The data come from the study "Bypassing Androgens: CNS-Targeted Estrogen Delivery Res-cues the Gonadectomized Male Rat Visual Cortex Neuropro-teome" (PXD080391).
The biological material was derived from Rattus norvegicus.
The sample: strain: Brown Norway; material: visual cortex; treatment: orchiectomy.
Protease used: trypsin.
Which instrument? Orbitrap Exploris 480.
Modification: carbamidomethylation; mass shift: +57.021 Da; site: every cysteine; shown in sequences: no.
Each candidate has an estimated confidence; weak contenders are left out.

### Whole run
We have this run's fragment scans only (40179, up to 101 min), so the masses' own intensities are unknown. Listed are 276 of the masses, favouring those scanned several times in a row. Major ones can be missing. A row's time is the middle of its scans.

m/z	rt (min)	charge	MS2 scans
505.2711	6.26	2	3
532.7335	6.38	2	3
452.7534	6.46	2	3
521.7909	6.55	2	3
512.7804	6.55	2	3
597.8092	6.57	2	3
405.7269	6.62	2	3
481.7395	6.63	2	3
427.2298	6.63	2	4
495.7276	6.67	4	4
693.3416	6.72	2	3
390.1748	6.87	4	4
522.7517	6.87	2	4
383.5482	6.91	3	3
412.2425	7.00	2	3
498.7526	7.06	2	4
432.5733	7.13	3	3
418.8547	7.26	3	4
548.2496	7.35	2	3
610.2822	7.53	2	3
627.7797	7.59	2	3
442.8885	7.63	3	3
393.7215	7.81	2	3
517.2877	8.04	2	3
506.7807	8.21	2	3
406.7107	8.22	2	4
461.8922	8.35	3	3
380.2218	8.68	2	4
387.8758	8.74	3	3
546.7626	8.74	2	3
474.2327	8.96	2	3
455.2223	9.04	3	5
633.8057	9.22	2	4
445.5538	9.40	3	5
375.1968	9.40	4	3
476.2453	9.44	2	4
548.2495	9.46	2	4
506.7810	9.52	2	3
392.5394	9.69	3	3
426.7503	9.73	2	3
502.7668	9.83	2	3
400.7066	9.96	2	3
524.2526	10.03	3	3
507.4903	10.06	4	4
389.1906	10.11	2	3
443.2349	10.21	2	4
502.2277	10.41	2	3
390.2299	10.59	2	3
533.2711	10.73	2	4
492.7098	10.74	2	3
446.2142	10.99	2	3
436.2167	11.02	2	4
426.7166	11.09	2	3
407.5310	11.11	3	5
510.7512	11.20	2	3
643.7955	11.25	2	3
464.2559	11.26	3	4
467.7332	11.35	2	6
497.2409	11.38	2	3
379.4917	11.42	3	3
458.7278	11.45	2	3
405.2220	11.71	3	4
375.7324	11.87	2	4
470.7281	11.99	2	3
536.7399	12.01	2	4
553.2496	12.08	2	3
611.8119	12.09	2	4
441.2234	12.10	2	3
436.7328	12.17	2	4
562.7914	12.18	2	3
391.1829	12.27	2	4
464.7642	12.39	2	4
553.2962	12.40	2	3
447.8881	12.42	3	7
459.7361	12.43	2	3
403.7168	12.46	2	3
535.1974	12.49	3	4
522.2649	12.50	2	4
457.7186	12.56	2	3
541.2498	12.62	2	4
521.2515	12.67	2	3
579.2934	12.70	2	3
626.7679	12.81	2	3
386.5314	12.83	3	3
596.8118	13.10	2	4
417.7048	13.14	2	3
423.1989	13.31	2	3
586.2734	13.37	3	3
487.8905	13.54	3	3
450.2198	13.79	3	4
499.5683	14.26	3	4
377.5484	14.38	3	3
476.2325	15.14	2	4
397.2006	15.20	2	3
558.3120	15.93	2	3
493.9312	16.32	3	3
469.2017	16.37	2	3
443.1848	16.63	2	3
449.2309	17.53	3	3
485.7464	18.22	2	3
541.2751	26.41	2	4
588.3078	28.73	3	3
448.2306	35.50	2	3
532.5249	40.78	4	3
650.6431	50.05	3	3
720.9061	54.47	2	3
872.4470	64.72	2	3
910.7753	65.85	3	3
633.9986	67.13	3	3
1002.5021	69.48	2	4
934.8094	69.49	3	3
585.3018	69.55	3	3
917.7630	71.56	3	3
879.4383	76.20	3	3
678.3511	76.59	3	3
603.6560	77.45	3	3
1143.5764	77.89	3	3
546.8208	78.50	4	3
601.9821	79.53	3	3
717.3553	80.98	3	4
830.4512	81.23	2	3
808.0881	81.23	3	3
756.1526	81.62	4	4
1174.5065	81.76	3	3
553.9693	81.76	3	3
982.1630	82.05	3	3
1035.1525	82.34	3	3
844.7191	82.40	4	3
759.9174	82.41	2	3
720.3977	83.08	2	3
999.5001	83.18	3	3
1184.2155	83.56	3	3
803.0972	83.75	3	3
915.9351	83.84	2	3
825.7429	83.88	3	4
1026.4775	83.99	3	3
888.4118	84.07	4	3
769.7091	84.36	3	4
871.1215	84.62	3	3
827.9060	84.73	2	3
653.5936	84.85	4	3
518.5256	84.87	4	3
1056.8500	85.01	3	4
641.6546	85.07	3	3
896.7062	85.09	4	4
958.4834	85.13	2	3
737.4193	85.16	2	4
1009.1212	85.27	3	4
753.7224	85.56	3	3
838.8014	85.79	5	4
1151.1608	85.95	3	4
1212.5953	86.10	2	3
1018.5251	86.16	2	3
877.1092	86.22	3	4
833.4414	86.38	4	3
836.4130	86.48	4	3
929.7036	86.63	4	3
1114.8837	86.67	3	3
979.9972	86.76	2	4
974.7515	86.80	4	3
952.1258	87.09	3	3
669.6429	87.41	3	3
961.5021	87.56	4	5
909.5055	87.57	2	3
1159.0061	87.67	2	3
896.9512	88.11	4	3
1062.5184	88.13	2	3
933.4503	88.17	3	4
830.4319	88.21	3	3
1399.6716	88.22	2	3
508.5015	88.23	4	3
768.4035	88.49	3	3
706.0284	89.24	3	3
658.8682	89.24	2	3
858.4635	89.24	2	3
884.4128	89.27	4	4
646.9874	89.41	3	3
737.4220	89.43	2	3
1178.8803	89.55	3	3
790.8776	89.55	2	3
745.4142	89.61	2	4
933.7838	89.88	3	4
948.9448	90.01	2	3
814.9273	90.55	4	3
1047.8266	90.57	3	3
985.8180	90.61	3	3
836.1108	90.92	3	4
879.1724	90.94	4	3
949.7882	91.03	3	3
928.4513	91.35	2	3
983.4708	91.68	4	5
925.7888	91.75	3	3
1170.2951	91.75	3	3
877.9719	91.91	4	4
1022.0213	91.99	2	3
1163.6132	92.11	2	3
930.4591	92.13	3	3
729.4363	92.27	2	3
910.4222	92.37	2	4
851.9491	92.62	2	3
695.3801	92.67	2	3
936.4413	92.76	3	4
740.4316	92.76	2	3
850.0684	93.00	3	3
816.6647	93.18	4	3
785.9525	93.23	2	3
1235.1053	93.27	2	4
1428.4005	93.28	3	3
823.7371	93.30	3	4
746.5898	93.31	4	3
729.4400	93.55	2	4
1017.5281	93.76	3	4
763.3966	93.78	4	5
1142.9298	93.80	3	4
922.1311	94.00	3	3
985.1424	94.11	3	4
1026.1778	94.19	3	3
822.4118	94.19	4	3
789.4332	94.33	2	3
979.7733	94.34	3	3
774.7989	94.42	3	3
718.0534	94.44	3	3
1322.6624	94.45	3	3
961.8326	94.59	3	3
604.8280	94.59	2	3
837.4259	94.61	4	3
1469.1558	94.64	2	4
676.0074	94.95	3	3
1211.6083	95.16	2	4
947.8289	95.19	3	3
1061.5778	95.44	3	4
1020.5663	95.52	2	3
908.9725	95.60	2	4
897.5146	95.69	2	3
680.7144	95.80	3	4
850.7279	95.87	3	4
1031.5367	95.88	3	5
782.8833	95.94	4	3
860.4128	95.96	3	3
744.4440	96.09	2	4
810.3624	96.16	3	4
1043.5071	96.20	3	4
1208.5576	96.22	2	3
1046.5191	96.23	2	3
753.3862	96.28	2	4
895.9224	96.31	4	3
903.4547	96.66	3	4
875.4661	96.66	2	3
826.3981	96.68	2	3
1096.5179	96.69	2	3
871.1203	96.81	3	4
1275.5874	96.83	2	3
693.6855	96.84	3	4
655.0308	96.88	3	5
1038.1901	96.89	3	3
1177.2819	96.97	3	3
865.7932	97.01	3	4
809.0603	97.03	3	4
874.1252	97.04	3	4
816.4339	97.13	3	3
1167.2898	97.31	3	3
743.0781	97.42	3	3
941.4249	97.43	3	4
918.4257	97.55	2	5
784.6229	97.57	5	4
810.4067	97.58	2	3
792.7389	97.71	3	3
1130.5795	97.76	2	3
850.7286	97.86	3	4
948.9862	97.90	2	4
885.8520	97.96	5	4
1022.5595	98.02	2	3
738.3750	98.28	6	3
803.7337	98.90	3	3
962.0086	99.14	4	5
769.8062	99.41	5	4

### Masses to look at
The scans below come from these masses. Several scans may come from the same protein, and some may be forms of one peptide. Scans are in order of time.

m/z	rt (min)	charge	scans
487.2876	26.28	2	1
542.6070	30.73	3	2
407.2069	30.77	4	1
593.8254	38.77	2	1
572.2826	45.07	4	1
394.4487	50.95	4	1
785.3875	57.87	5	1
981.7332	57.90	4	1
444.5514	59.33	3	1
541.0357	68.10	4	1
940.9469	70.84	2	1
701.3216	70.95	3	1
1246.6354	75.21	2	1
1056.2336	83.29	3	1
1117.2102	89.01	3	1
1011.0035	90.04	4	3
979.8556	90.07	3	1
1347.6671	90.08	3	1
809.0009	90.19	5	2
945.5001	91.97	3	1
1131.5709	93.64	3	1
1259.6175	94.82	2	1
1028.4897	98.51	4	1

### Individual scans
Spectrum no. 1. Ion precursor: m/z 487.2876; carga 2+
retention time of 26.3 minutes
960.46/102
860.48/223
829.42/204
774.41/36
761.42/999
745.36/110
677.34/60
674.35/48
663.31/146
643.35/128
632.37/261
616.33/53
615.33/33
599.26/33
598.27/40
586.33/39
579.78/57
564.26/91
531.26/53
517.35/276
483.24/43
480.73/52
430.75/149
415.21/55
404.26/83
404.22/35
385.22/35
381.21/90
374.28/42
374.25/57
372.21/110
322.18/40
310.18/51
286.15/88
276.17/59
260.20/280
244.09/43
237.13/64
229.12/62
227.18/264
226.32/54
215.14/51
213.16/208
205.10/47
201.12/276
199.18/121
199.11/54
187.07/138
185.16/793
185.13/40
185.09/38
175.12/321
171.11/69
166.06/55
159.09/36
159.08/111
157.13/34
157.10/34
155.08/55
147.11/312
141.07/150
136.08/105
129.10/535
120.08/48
Fragment ions: 761.42: y6; 185.16: a2; 175.12: y1; 517.35: y4; 201.12: internal VE-CO; 632.37: y5; 860.48: y7; 213.16: b2; 430.75: y7 2+; 372.21: y6-H2O 2+; 381.21: y6 2+; 404.26: y3; 229.12: internal VE; 276.17: y2
Rank 1: LVEDLKTR
Est. probability: 99%
Another precursor seems to contribute: ADDPTMGEGPDKAR (3+), giving 187.07: b2; 374.25: y3; 586.33: y5; 643.35: y6; 829.42: y8; 960.46: y9

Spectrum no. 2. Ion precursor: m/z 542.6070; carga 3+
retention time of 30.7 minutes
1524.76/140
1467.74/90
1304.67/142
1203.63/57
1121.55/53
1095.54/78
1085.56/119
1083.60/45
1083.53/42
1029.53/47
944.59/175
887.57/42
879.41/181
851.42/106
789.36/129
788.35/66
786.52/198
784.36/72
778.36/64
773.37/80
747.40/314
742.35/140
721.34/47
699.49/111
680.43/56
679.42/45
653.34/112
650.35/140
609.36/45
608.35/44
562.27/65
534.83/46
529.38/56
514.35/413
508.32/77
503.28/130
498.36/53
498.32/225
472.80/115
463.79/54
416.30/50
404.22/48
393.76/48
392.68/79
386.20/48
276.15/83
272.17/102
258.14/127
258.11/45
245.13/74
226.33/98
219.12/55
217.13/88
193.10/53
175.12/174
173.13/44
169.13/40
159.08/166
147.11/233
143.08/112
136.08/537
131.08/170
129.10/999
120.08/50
Fragment ions: 129.10: y1-H2O; 136.08: immonium Y; 747.40: y6; 147.11: y1; 879.41: b7; 131.08: a2; 159.08: b2; 1304.67: y10; 742.35: b6; 1524.76: y12; 650.35: y5; 503.28: y4; 258.14: y2-H2O; 851.42: a7; 1467.74: y11; 276.15: y2; 562.27: b9 2+; 1203.63: y9; 120.08: immonium F; 386.20: y3-H2O; 404.22: y3
Rank 1: TGYTYRHPFVQEK
Est. probability: 99%

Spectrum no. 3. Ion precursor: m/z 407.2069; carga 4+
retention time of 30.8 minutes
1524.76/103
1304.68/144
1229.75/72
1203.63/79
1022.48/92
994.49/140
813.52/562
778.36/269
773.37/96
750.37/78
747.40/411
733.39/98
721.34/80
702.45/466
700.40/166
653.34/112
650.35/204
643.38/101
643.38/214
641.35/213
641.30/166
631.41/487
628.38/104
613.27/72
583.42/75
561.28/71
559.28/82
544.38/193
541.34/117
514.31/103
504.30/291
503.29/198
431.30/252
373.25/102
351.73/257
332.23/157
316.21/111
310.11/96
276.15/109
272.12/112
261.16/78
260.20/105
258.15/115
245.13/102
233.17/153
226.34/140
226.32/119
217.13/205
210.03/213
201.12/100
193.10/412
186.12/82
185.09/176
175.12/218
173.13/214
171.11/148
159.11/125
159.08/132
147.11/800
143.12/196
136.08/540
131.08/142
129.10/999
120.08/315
The same neutral mass as scan 2, at another charge and at about the same time. The peaks in common include that scan's y1, y2, y4, y5, y6, y9, y10 and y12.
Fragment ions: 129.10: y1-H2O; 147.11: y1; 136.08: immonium Y; 747.40: y6; 120.08: immonium F; 650.35: y5; 503.29: y4; 1304.68: y10; 131.08: a2; 159.08: b2; 258.15: y2-H2O; 276.15: y2; 1524.76: y12; 1203.63: y9
Rank 1: TGYTYRHPFVQEK
Est. probability: 99%

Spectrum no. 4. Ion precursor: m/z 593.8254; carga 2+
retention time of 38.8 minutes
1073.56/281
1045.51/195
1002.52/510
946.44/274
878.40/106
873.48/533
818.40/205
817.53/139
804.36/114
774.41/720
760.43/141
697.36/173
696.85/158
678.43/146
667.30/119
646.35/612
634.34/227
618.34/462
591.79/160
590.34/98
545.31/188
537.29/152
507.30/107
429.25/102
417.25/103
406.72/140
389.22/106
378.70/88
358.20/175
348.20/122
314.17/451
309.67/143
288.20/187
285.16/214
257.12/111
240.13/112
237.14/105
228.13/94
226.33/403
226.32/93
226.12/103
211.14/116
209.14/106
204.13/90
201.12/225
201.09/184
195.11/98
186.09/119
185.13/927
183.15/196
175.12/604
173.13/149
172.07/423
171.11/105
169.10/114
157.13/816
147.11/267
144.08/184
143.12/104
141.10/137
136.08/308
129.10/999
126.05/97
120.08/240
Fragment ions: 185.13: b2; 157.13: a2; 774.41: y6; 646.35: y5; 175.12: y1; 873.48: y7; 1002.52: y8; 314.17: b3; 1073.56: y9; 545.31: y4; 288.20: y2; 201.09: internal AE; 537.29: y9 2+; 417.25: y3; 228.13: internal VQ; 378.70: y6-H2O 2+
Rank 1: LAEVQTQELR
Est. probability: 99%

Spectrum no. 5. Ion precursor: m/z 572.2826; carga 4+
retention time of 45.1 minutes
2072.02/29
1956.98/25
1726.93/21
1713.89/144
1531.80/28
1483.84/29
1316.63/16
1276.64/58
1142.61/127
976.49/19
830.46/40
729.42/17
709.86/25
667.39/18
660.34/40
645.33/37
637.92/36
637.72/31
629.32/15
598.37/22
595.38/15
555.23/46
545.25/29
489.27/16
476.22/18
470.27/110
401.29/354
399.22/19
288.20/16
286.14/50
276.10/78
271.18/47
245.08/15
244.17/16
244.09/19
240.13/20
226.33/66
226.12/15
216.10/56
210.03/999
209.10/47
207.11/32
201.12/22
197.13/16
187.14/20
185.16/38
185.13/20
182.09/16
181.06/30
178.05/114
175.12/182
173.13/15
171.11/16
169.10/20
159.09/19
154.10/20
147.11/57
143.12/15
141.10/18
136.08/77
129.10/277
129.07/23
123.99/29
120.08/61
Fragment ions: 175.12: y1; 470.27: y4; 216.10: b2; 830.46: y7; 1483.84: y13; 1956.98: y17; 598.37: y5; 1726.93: y15
Rank 1: SQNDDQDVGREVITMKPTPR
Est. probability: 90%

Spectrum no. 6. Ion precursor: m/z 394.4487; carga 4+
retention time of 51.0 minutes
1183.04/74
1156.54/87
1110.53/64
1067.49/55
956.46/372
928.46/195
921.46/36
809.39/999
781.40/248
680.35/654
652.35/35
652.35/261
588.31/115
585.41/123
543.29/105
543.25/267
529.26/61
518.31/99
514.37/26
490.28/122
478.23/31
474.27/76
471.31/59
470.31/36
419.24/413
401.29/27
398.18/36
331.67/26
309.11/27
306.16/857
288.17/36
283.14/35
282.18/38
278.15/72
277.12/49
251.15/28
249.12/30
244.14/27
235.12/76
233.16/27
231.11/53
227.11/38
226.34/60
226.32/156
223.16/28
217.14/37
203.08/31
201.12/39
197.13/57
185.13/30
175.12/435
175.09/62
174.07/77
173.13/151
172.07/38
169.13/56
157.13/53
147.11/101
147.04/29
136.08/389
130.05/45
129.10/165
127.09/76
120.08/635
Fragment ions: 809.39: b7; 306.16: y2; 680.35: b6; 120.08: immonium F; 175.12: y1; 419.24: y3; 956.46: b8; 543.25: b9 2+; 652.35: a6; 781.40: a7; 928.46: a8; 490.28: y4; 543.29: b5; 1156.54: b10; 1067.49: b9-H2O; 157.13: internal AL-CO; 277.12: internal EF; 227.11: b2-NH3; 185.13: internal AL; 249.12: internal EF-CO; 244.14: b2; 331.67: b6-H2O 2+
Rank 1: SRLGEHEFEALMR
Est. probability: 99%

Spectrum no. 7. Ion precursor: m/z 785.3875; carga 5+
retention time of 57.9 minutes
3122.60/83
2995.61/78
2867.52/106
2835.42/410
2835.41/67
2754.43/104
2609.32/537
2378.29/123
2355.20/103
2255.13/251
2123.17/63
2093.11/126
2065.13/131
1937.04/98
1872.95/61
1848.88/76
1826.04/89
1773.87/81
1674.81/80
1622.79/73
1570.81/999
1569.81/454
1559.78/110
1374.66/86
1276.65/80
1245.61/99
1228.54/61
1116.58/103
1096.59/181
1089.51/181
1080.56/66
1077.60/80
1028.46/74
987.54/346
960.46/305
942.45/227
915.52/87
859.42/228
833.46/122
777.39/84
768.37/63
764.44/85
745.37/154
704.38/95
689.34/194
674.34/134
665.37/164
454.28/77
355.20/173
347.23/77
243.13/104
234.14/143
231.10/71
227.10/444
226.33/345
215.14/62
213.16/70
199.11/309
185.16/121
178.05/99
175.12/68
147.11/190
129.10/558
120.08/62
Fragment ions: 129.10: y1-H2O; 987.54: y9; 960.46: b9; 859.42: b8; 942.45: b9-H2O; 147.11: y1; 1089.51: b10; 355.20: internal PEK; 745.37: b7; 234.14: y2; 674.34: b6; 1559.78: y14; 1116.58: y10; 1245.61: y11; 704.38: y6; 1374.66: y12; 1773.87: y33-H2O 2+; 1674.81: b31 2+; 347.23: y3; 215.14: y4-NH3 2+
Rank 1: KTEVSEANTEPEPEKPEGVVVNGKEEEPSVEEVLSK
Est. probability: 90%

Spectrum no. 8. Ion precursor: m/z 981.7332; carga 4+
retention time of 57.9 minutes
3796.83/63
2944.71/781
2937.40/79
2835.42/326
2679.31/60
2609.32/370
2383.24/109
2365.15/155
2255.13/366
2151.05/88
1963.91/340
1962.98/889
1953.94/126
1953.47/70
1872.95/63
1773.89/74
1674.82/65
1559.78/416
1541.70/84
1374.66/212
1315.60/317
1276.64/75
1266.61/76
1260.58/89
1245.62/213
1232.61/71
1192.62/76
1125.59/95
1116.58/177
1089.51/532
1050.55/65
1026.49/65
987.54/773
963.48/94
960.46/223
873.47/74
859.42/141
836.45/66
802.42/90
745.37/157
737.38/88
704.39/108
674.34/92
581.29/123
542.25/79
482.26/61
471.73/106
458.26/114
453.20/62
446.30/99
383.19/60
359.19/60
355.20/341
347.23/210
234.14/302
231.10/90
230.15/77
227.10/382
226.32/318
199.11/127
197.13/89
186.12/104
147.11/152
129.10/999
Relative to scan 7, the neutral mass is about 1.00 Da heavier. Recurring here: scan 7's y2, y3, y6, y9, y10, y11, y12 and y14.
Fragment ions: 129.10: y1-H2O; 987.54: y9; 1089.51: b10; 1559.78: y14; 227.10: internal EP; 2609.32: y24; 2255.13: y21; 355.20: internal PEK; 2835.42: y26; 1315.60: b12; 234.14: y2; 960.46: b9; 1245.62: y11; 1374.66: y12; 347.23: y3; 1116.58: y10; 745.37: b7; 2365.15: b22; 147.11: y1; 859.42: b8; 199.11: internal EP-CO; 581.29: internal PEPEK; 458.26: b4; 2383.24: y22; 704.39: y6; 471.73: b9-H2O 2+; 186.12: internal GK; 446.30: y4; 674.34: b6; 231.10: internal TE; 2151.05: b20; 1541.70: b14; 542.25: internal PSVEE; 2937.40: b27; 230.15: b2; 1773.89: y16; 873.47: y8-NH3; 1674.82: y15; 1026.49: b19 2+; 1872.95: y17; 453.20: internal EPEP; 482.26: internal PEGVV; 359.19: b3; 383.19: internal PEGV; 2679.31: b25
Rank 1: KTEVSEANTEPEPEKPEGVVVN[Deamidated]GKEEEPSVEEVLSK
Est. probability: 98%

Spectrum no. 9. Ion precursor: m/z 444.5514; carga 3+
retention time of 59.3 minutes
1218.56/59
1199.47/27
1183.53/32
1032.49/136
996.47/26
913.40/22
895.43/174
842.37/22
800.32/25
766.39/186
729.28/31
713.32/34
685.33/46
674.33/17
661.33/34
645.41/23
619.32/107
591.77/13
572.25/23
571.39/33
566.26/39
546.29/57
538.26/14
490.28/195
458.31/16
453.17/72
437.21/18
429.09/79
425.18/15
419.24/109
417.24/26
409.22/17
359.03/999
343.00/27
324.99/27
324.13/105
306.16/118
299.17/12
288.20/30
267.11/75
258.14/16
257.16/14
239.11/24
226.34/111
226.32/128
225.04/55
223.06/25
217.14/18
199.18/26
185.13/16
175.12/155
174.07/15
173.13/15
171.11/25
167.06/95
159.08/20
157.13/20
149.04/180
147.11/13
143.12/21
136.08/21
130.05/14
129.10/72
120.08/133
Compared with scan 6, the neutral mass is about 243.13 Da lighter. The peaks in common include scan 6's y1, y2, y3 and y4. Shifted by that mass: that scan's b6 to 437.21 (b4 here), b7 to 566.26 (b5 here), b8 to 713.32 (b6 here), b10 to 913.40 (b8 here).
Fragment ions: 490.28: y4; 766.39: y6; 895.43: y7; 175.12: y1; 1032.49: y8; 120.08: immonium F; 306.16: y2; 419.24: y3; 619.32: y5; 324.13: internal GEH; 453.17: internal GEHE; 1218.56: y10; 685.33: a6; 566.26: b5; 713.32: b6; 171.11: b2; 842.37: b7; 913.40: b8; 143.12: a2; 437.21: b4; 409.22: a4; 538.26: a5
Rank 1: LGEHEFEALMR
Est. probability: 99%

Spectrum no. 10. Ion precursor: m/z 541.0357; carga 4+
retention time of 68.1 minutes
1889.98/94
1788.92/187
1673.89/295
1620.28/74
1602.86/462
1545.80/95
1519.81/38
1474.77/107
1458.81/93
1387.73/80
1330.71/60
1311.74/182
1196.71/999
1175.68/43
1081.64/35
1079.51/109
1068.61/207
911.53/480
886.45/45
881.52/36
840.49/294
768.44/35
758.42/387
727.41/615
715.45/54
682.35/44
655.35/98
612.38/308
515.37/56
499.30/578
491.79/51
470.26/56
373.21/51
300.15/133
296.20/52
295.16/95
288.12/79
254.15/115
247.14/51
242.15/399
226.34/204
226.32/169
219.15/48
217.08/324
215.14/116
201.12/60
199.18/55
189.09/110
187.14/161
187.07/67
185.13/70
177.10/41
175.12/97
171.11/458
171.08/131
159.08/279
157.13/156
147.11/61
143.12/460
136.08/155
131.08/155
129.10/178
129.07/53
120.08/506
Fragment ions: 1196.71: y10; 120.08: immonium F; 1602.86: y14; 758.42: y13 2+; 1673.89: y15; 159.08: b2; 1788.92: y16; 1311.74: y11; 129.10: y1-H2O; 131.08: a2; 300.15: internal AEV; 254.15: b3-H2O; 1889.98: y17; 1458.81: y12; 288.12: internal TDA; 147.11: y1; 515.37: y4; 715.45: y6; 373.21: b4; 886.45: y16-NH3 2+; 682.35: internal PLRDAE; 1081.64: y9-H2O
Rank 1: GTITDASGFDPLRDAEVLRK
Est. probability: 99%
Another precursor seems to contribute: AVAIDLPGLGR (2+), giving 171.11: b2; 175.12: y1; 242.15: b3; 470.26: b5; 499.30: y5; 612.38: y6; 727.41: y7; 840.49: y8; 911.53: y9

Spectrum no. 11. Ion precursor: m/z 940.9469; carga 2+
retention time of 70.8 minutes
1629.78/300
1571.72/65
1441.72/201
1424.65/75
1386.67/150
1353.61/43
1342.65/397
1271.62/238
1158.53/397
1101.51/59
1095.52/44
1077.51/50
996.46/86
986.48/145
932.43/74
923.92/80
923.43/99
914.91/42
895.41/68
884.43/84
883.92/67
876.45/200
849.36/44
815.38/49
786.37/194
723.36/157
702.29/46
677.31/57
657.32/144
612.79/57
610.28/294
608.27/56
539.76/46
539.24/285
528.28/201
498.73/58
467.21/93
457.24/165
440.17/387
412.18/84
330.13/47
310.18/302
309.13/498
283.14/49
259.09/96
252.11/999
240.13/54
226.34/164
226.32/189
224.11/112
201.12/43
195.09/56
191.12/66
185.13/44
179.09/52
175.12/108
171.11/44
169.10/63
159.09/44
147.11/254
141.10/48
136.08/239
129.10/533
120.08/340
Fragment ions: 252.11: b2; 129.10: y1-H2O; 309.13: b3; 1158.53: y10; 1342.65: y12; 440.17: b4; 120.08: immonium F; 310.18: y2; 1629.78: y15; 610.28: b6; 539.24: b5; 147.11: y1; 136.08: immonium Y; 1271.62: y11; 1441.72: y13; 528.28: y4; 786.37: y6; 457.24: y3; 723.36: b7; 986.48: y8; 657.32: y5; 224.11: a2; 259.09: internal EE; 996.46: b10; 412.18: a4; 884.43: y16 2+ iso1; 1424.65: b14; 932.43: precursor-NH3 2+; 895.41: b9; 883.92: y16 2+; 1571.72: b15; 1101.51: y9; 498.73: b10 2+; 677.31: b13 2+; 612.79: b12 2+; 195.09: internal HG; 1077.51: b11-H2O; 330.13: internal EEA; 171.11: internal VA; 1095.52: b11; 185.13: internal AL; 201.12: internal TV; 1353.61: b13
Rank 1: NHGMVALGDTVEEAFYK
Est. probability: 99%

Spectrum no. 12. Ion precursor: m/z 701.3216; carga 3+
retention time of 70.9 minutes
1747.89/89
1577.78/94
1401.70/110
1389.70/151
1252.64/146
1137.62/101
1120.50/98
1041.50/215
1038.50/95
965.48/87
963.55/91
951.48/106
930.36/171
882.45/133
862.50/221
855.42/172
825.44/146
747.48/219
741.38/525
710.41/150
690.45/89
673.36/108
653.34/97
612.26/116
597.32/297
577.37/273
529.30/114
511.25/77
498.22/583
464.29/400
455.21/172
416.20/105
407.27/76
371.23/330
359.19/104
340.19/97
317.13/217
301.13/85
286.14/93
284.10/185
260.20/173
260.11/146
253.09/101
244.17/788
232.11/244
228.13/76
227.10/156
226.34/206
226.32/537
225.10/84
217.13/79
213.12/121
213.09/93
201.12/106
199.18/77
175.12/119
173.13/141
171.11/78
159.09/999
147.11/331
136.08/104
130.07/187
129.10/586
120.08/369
Fragment ions: 159.09: immonium W; 244.17: y2; 129.10: y1-H2O; 498.22: internal PDGID; 741.38: y7; 147.11: y1; 232.11: a2; 317.13: b3; 1041.50: y9; 855.42: y8; 930.36: b10-H2O; 260.11: b2; 529.30: y5; 416.20: b4; 359.19: y3; 286.14: internal VGE
Rank 1: CVGVGESDGSIWNPDGIDPK
Est. probability: 99%

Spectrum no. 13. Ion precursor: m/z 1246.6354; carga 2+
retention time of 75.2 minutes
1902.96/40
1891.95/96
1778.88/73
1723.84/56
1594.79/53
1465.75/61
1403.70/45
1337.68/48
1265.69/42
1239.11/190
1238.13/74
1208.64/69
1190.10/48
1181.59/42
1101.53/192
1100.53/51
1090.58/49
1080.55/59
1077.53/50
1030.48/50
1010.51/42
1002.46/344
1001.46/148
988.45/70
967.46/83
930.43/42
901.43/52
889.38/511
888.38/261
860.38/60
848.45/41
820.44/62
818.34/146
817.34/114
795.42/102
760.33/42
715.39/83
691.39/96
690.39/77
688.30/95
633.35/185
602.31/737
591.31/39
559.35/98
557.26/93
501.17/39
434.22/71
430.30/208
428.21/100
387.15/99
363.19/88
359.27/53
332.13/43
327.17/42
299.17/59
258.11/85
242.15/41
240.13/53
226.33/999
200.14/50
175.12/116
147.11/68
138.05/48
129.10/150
Fragment ions: 602.31: y6; 129.10: y1-H2O; 363.19: y3; 715.39: y7; 1238.13: precursor-NH3 2+; 434.22: y4; 147.11: y1; 200.14: b2; 1090.58: b10; 848.45: b8; 591.31: b5
Rank 1: AKVYEGSILEADCDILIPAASEK
Est. probability: 90%

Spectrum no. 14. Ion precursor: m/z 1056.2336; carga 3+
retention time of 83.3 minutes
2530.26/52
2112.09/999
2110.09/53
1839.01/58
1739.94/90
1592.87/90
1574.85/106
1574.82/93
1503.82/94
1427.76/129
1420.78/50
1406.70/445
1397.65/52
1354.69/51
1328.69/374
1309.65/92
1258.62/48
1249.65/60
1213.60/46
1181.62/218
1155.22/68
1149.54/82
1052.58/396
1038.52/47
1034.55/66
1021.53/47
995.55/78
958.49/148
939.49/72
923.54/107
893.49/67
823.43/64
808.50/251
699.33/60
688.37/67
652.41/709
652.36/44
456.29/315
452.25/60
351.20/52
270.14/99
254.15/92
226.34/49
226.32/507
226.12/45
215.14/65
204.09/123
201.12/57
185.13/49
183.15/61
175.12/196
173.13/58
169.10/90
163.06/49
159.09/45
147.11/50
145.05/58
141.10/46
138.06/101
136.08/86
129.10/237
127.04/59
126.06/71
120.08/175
Fragment ions: 652.41: y6; 1052.58: b9; 1328.69: y12; 456.29: y4; 808.50: y8; 1181.62: y11; 175.12: y1; 120.08: immonium F; 1427.76: y13; 923.54: y9; 1574.85: b15-H2O; 270.14: internal PAT; 1503.82: b14-H2O; 1574.82: y14; 254.15: internal GVP; 1592.87: b15; 1739.94: b16; 169.10: internal PA; 939.49: b8; 823.43: y15 2+; 1839.01: b17; 173.13: internal TV-CO; 201.12: internal TV; 1420.78: b13; 185.13: internal AL; 141.10: internal PA-CO; 652.36: b12-H2O 2+
Rank 1: TKHKSEVEIPATVTAFVFEEDGVPVPALR
Est. probability: 90%

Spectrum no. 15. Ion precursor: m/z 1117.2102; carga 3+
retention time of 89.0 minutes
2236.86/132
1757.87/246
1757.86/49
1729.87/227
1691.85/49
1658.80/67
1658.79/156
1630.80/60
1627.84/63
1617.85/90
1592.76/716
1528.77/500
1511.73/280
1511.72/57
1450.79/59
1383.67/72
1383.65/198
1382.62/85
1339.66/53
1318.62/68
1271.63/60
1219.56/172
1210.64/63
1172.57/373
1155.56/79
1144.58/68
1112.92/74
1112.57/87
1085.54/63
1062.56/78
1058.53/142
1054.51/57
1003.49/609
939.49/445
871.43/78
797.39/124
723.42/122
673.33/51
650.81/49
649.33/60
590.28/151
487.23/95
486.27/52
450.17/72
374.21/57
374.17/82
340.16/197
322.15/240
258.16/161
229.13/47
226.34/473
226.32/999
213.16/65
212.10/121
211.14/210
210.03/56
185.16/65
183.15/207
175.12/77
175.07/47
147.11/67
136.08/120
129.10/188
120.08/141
Fragment ions: 1592.76: y13; 1003.49: y8; 1528.77: y13-CH4SO; 939.49: y8-CH4SO; 1172.57: b11; 1511.73: b14; 322.15: y2; 1729.87: a16; 340.16: internal PNQ; 1219.56: y10; 258.16: y2-CH4SO; 1658.79: b15; 590.28: internal PLYTD; 1058.53: b10; 120.08: immonium F; 723.42: internal PIRIEN; 136.08: immonium Y; 487.23: internal PNQF; 1382.62: y11; 1155.56: y10-CH4SO; 175.12: y1; 450.17: b5; 1383.67: b13; 1318.62: y11-CH4SO; 1144.58: a11; 1627.84: y14-CH4SO; 649.33: y5; 1630.80: a15; 374.21: internal PLY; 1691.85: y14; 1757.86: b16; 175.07: b2
Rank 1: SSSGMPIRIENPNQFVPLYTDPQEVLDM[Oxidation]R
Est. probability: 99%

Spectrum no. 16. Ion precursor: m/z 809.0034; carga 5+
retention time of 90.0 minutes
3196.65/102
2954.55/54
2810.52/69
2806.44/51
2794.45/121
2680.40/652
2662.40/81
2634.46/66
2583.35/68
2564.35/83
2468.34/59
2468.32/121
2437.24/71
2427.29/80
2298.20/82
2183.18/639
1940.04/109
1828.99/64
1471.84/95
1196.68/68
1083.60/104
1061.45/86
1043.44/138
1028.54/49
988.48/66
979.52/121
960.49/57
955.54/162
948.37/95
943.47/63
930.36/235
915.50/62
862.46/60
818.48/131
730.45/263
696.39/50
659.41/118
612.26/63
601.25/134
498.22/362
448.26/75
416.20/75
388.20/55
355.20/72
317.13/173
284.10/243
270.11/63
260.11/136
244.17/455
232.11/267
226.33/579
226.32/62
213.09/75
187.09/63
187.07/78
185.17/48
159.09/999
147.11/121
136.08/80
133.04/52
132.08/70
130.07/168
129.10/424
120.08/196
Compared with scan 12, the neutral mass is about 1939.04 Da heavier. The peaks in common include scan 12's b2, b3, b4, y1 and y2. Shifted by that mass: that scan's y3 to 2298.20 (y20 here), y5 to 2468.32 (y22 here), y7 to 2680.40 (y24 here), y8 to 2794.45 (y25 here).
Fragment ions: 159.09: immonium W; 2680.40: y24; 2183.18: y19; 244.17: y2; 129.10: y1-H2O; 498.22: internal PDGID; 232.11: a2; 930.36: b10-H2O; 120.08: immonium F; 317.13: b3; 955.54: y9; 1043.44: b11-H2O; 260.11: b2; 818.48: y8; 147.11: y1; 979.52: y17 2+; 2468.32: y22; 2794.45: y25; 1940.04: y17-H2O; 1083.60: y10; 1471.84: y13; 948.37: b10; 1061.45: b11; 2298.20: y20; 2662.40: y24-H2O; 187.07: internal GE; 448.26: y4; 416.20: b4; 213.09: internal PD; 355.20: internal PKE; 2583.35: y23; 1196.68: y11; 1828.99: y16; 270.11: internal PDG; 388.20: a4; 133.04: a1
Rank 1: CVGVGESDGSIWNPDGIDPKELEDFKLQHGSILGFPK
Est. probability: 99%

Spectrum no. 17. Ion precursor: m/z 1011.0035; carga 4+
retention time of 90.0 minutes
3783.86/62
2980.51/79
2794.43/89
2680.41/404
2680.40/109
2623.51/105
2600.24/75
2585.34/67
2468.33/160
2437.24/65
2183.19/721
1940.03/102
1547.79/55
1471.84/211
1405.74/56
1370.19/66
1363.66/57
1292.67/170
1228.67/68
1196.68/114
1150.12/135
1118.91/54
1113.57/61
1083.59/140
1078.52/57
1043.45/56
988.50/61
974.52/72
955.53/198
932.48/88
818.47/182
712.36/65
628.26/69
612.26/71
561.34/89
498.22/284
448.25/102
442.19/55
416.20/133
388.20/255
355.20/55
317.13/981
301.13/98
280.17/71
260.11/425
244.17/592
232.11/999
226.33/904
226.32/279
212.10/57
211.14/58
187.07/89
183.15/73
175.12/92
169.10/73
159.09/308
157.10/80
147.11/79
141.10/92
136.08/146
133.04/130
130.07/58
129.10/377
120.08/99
The same neutral mass as scan 16, at another charge and at about the same time. Recurring here: scan 16's y9, y10, y11, y13, y19, y22, y24 and y25.
Fragment ions: 232.11: a2; 317.13: b3; 2183.19: y19; 244.17: y2; 260.11: b2; 129.10: y1-H2O; 159.09: immonium W; 498.22: internal PDGID; 388.20: a4; 1471.84: y13; 955.53: y9; 818.47: y8; 2468.33: y22; 1083.59: y10; 416.20: b4; 133.04: a1; 1196.68: y11; 2680.40: y24; 1940.03: y17-H2O; 448.25: y4; 120.08: immonium F; 301.13: internal WN; 187.07: internal GE; 561.34: y5; 2794.43: y25; 157.10: internal VG; 2980.51: y26; 147.11: y1; 212.10: internal NP; 1043.45: b11-H2O; 355.20: internal PKE
Rank 1: CVGVGESDGSIWNPDGIDPKELEDFKLQHGSILGFPK
Est. probability: 90%

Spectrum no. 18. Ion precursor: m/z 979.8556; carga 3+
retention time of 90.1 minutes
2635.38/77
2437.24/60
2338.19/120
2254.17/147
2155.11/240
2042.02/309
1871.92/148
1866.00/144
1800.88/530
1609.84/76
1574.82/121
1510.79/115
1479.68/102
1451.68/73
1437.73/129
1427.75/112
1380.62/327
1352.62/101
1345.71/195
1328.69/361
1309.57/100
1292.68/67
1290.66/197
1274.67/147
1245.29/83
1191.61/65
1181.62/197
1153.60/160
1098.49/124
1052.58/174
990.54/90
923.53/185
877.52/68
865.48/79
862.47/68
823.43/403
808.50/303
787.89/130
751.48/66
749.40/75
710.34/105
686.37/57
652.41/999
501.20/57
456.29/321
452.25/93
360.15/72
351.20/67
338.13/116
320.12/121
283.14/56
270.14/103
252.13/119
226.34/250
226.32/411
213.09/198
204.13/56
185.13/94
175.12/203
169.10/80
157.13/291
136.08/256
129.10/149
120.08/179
Relative to scan 14, the neutral mass is about 229.13 Da lighter. Shared peaks include that scan's y4, y6, y8, y9, y11, y12, y13 and y14. Shifted by that mass: that scan's b8 to 710.34 (b6 here), b9 to 823.43 (b7 here), b16 to 1510.79 (b14 here).
Fragment ions: 652.41: y6; 823.43: b7; 1328.69: y12; 456.29: y4; 808.50: y8; 175.12: y1; 1181.62: y11; 1345.71: b13-H2O; 923.53: y9; 120.08: immonium F; 1052.58: y10; 1274.67: b12-H2O; 1574.82: y14; 252.13: internal PAT-H2O; 1510.79: b14; 1427.75: y13; 710.34: b6; 270.14: internal PAT; 169.10: internal PA; 1292.68: b12; 751.48: y7
Rank 1: HKSEVEIPATVTAFVFEEDGVPVPALR
Est. probability: 90%
Another precursor seems to contribute: ALPDFTGVQTHDPNAVVIGLAPEHFHYQLLNEAFR (4+), giving 185.13: b2; 749.40: y6; 990.54: y8; 1153.60: y9; 1290.66: y10; 1437.73: y11; 1800.88: y14; 1871.92: y15; 2042.02: y17; 2155.11: y18; 2254.17: y19; 2635.38: y23

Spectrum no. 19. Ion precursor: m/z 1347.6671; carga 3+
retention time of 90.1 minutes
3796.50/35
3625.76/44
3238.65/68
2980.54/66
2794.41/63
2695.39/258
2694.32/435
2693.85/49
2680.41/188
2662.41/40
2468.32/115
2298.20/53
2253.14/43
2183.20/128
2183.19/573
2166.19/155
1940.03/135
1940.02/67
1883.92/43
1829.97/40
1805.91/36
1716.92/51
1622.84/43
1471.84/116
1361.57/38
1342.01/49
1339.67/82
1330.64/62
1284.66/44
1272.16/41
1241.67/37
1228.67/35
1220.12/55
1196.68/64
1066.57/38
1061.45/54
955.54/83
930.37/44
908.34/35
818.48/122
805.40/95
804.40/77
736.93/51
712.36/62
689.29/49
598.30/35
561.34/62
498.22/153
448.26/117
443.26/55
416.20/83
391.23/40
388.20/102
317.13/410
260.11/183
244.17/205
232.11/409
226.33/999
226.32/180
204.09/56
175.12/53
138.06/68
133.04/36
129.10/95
Same neutral mass as scan 16, in a different charge state and at about the same time. Shared peaks include that scan's y9, y11, y13, y19, y20, y22, y24 and y25.
Fragment ions: 2183.19: y19; 317.13: b3; 232.11: a2; 244.17: y2; 2680.41: y24; 260.11: b2; 2166.19: y19-NH3; 498.22: internal PDGID; 1940.03: y17-H2O; 818.48: y8; 448.26: y4; 1471.84: y13; 2468.32: y22; 388.20: a4; 129.10: y1-H2O; 955.54: y9; 416.20: b4; 2980.54: y26; 1196.68: y11; 2794.41: y25; 561.34: y5; 1061.45: b11; 2298.20: y20; 689.29: b7; 1342.01: precursor-NH3 3+; 3625.76: y33; 930.37: b10-H2O; 2662.41: y24-H2O; 391.23: y3; 1361.57: b13; 1066.57: y10-NH3; 133.04: a1
Rank 1: CVGVGESDGSIWNPDGIDPKELEDFKLQHGSILGFPK
Est. probability: 99%

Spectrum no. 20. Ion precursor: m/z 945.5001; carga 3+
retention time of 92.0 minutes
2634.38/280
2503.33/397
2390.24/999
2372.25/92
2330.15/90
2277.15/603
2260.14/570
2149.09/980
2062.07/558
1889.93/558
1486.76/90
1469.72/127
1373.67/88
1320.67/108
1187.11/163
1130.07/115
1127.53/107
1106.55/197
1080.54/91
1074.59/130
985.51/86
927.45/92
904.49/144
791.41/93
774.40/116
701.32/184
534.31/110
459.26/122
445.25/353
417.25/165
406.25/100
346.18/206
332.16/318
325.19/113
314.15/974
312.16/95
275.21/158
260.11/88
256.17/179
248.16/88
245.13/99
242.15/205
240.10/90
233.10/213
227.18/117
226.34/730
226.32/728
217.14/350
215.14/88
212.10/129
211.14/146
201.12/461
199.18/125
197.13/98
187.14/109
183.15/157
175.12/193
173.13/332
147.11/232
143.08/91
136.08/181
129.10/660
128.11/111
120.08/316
Fragment ions: 2390.24: y20; 2149.09: y18; 314.15: b3-H2O; 129.10: y1-H2O; 2277.15: y19; 2260.14: y19-NH3; 2062.07: y17; 201.12: b2; 2503.33: y21; 445.25: b4; 217.14: internal MI-CO; 173.13: a2; 332.16: b3; 120.08: immonium F; 2634.38: y22; 147.11: y1; 233.10: internal TM; 346.18: internal TMI; 242.15: internal LQ; 417.25: a4; 1187.11: y20-NH3 2+; 275.21: y2; 904.49: y7; 1074.59: y9; 199.18: internal IL-CO; 459.26: internal TMIL; 227.18: internal IL; 1130.07: y19-H2O 2+; 534.31: y4; 406.25: y3; 245.13: internal MI; 791.41: y6; 2372.25: y20-H2O; 260.11: internal QM
Rank 1: VTMILQSPSFREELEGLIQEQMKK
Est. probability: 99%

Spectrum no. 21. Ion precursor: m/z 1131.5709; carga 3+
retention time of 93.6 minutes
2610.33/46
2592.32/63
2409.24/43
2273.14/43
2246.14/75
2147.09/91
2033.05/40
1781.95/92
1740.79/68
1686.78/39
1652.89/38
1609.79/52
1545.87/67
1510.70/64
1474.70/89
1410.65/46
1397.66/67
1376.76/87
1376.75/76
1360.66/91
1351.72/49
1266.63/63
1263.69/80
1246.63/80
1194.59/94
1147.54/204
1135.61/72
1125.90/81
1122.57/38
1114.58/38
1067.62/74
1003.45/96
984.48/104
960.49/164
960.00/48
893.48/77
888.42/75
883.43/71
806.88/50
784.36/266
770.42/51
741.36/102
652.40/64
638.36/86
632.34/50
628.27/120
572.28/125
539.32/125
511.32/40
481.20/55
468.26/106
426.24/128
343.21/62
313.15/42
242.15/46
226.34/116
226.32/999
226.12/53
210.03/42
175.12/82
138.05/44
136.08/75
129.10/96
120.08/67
Fragment ions: 784.36: y6; 1147.54: y9; 572.28: y4; 468.26: b4; 984.48: y8; 1781.95: b16; 1360.66: y11; 2147.09: b19; 1474.70: y12; 638.36: b6; 175.12: y1; 1125.90: precursor-NH3 3+; 1246.63: y10; 1263.69: b12; 893.48: b9; 1376.75: b13; 2246.14: b20; 136.08: immonium Y; 1135.61: b11; 883.43: y7; 1740.79: y14; 120.08: b2-NH3 2+; 2592.32: b23-NH3; 226.12: b4-NH3 2+; 1609.79: b28 2+; 770.42: b14 2+; 632.34: b12 2+; 960.00: b17 2+; 242.15: internal QL; 2409.24: b21; 2033.05: b18; 1652.89: b15; 1114.58: b20-H2O 2+
Rank 1: RVPDGLPSALEQLYLEHNNVYTVPDSYFR
Est. probability: 99%

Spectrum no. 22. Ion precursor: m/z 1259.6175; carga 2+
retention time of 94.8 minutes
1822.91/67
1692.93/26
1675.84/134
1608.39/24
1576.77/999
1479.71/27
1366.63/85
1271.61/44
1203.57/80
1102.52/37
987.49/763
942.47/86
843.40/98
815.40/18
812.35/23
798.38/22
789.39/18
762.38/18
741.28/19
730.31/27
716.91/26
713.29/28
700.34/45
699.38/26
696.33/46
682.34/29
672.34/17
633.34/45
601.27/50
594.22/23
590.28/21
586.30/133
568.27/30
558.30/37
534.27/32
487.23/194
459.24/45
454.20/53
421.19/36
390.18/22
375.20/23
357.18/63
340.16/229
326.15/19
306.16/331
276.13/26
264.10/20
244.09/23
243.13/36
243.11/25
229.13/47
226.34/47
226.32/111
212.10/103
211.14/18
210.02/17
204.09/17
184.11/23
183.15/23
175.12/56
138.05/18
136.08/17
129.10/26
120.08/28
Fragment ions: 1576.77: y13; 987.49: y8; 306.16: y2; 340.16: internal PNQ; 487.23: internal PNQF; 1675.84: y14; 586.30: internal PNQFV; 212.10: internal NP; 843.40: b7; 942.47: b8; 1366.63: y11; 1203.57: y10; 1822.91: y15; 357.18: b3; 175.12: y1; 696.33: b6; 633.34: y5; 1102.52: y9; 243.13: b2; 421.19: y3; 534.27: y4; 568.27: b5; 682.34: internal PQEVLD; 120.08: immonium F; 1479.71: y12; 276.13: internal QF; 243.11: internal NQ; 183.15: internal PL-CO; 184.11: internal NP-CO; 244.09: internal EN; 375.20: internal QFV; 390.18: internal NQF; 590.28: internal PLYTD; 326.15: internal NPN; 211.14: internal PL; 762.38: y6; 815.40: a7; 136.08: immonium Y
Rank 1: IENPNQFVPLYTDPQEVLDMR
Est. probability: 99%

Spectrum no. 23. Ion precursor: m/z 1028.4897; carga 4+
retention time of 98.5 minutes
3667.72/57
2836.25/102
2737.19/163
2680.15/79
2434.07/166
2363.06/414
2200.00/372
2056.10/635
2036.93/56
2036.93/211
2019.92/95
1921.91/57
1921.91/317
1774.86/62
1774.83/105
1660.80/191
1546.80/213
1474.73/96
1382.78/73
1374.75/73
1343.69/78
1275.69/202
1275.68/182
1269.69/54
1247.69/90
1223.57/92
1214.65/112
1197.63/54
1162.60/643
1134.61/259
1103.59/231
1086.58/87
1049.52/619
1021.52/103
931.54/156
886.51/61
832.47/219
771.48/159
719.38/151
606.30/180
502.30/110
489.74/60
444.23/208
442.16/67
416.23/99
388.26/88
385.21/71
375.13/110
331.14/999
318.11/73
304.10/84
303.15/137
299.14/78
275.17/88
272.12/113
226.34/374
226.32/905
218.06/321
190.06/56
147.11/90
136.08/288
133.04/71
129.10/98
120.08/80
Fragment ions: 331.14: b3; 1162.60: b11; 1049.52: b10; 2363.06: y19; 2200.00: y18; 218.06: b2; 1921.91: y16; 136.08: immonium Y; 1134.61: a11; 1546.80: b15; 444.23: b4; 1275.69: b12; 1660.80: y14; 606.30: internal PVSHNA; 2737.19: y23; 771.48: y6; 303.15: a3; 272.12: internal VGD; 1214.65: y10; 375.13: internal GDMA; 502.30: y4; 1774.83: y15; 1021.52: a10; 2836.25: y24; 416.23: a4; 129.10: y1-H2O; 1474.73: y12; 2019.92: y17-NH3; 1247.69: a12; 147.11: y1; 388.26: y3; 275.17: y2; 1086.58: y9; 304.10: internal GDM; 120.08: immonium F; 2680.15: y22; 1343.69: y11; 318.11: internal DMA; 1374.75: b13; 133.04: a1; 385.21: internal LVGD; 442.16: internal YYD; 886.51: y7; 489.74: b9 2+; 3667.72: y32; 2036.93: y17; 190.06: a2
Rank 1: CGLLPVSHNALLVGDMAYYDFNGEMEQEADRINLQK
Est. probability: 99%

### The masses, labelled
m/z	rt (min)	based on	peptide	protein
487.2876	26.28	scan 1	LVEDLKTR	Glud1
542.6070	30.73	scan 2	TGYTYRHPFVQEK	Add2
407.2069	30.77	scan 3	TGYTYRHPFVQEK	Add2
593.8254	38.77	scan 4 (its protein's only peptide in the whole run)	LAEVQTQELR	Diablol1 (rests on one peptide)
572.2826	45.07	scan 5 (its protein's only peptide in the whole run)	SQNDDQDVGREVITMKPTPR	Map9 (rests on one peptide)
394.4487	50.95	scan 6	SRLGEHEFEALMR	Add2
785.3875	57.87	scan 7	KTEVSEANTEPEPEKPEGVVVNGKEEEPSVEEVLSK	a variant or close relative of Add2
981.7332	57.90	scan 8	KTEVSEANTEPEPEKPEGVVVN[Deamidated]GKEEEPSVEEVLSK	a variant or close relative of Add2
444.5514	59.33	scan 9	LGEHEFEALMR	Add2
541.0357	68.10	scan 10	GTITDASGFDPLRDAEVLRK	Anxa11
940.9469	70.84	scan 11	NHGMVALGDTVEEAFYK	Add2
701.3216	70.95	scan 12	CVGVGESDGSIWNPDGIDPK	Glud1
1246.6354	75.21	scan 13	AKVYEGSILEADCDILIPAASEK	Glud1
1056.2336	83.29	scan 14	TKHKSEVEIPATVTAFVFEEDGVPVPALR	Add2
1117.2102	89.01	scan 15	SSSGMPIRIENPNQFVPLYTDPQEVLDM[Oxidation]R	Add2
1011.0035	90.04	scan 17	CVGVGESDGSIWNPDGIDPKELEDFKLQHGSILGFPK	Glud1
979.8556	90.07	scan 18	HKSEVEIPATVTAFVFEEDGVPVPALR	Add2
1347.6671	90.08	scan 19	CVGVGESDGSIWNPDGIDPKELEDFKLQHGSILGFPK	Glud1
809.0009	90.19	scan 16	CVGVGESDGSIWNPDGIDPKELEDFKLQHGSILGFPK	Glud1
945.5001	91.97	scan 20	VTMILQSPSFREELEGLIQEQMKK	Add2
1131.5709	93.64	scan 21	RVPDGLPSALEQLYLEHNNVYTVPDSYFR	Fmod
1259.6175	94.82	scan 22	IENPNQFVPLYTDPQEVLDMR	Add2
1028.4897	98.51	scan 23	CGLLPVSHNALLVGDMAYYDFNGEMEQEADRINLQK	Add2

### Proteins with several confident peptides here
- Scans 1, 12, 13, 16, 17 and 19: 4 peptides of Glutamate dehydrogenase 1, mitochondrial (Glud1, P10860). These scans cover residues 85-92 and 327-386 of its 558 residues.
- Scans 2, 3, 6, 7, 8, 9, 11, 14, 15, 18, 20, 22 and 23: 11 peptides of Beta-adducin (Add2, Q05764) or of its close relatives.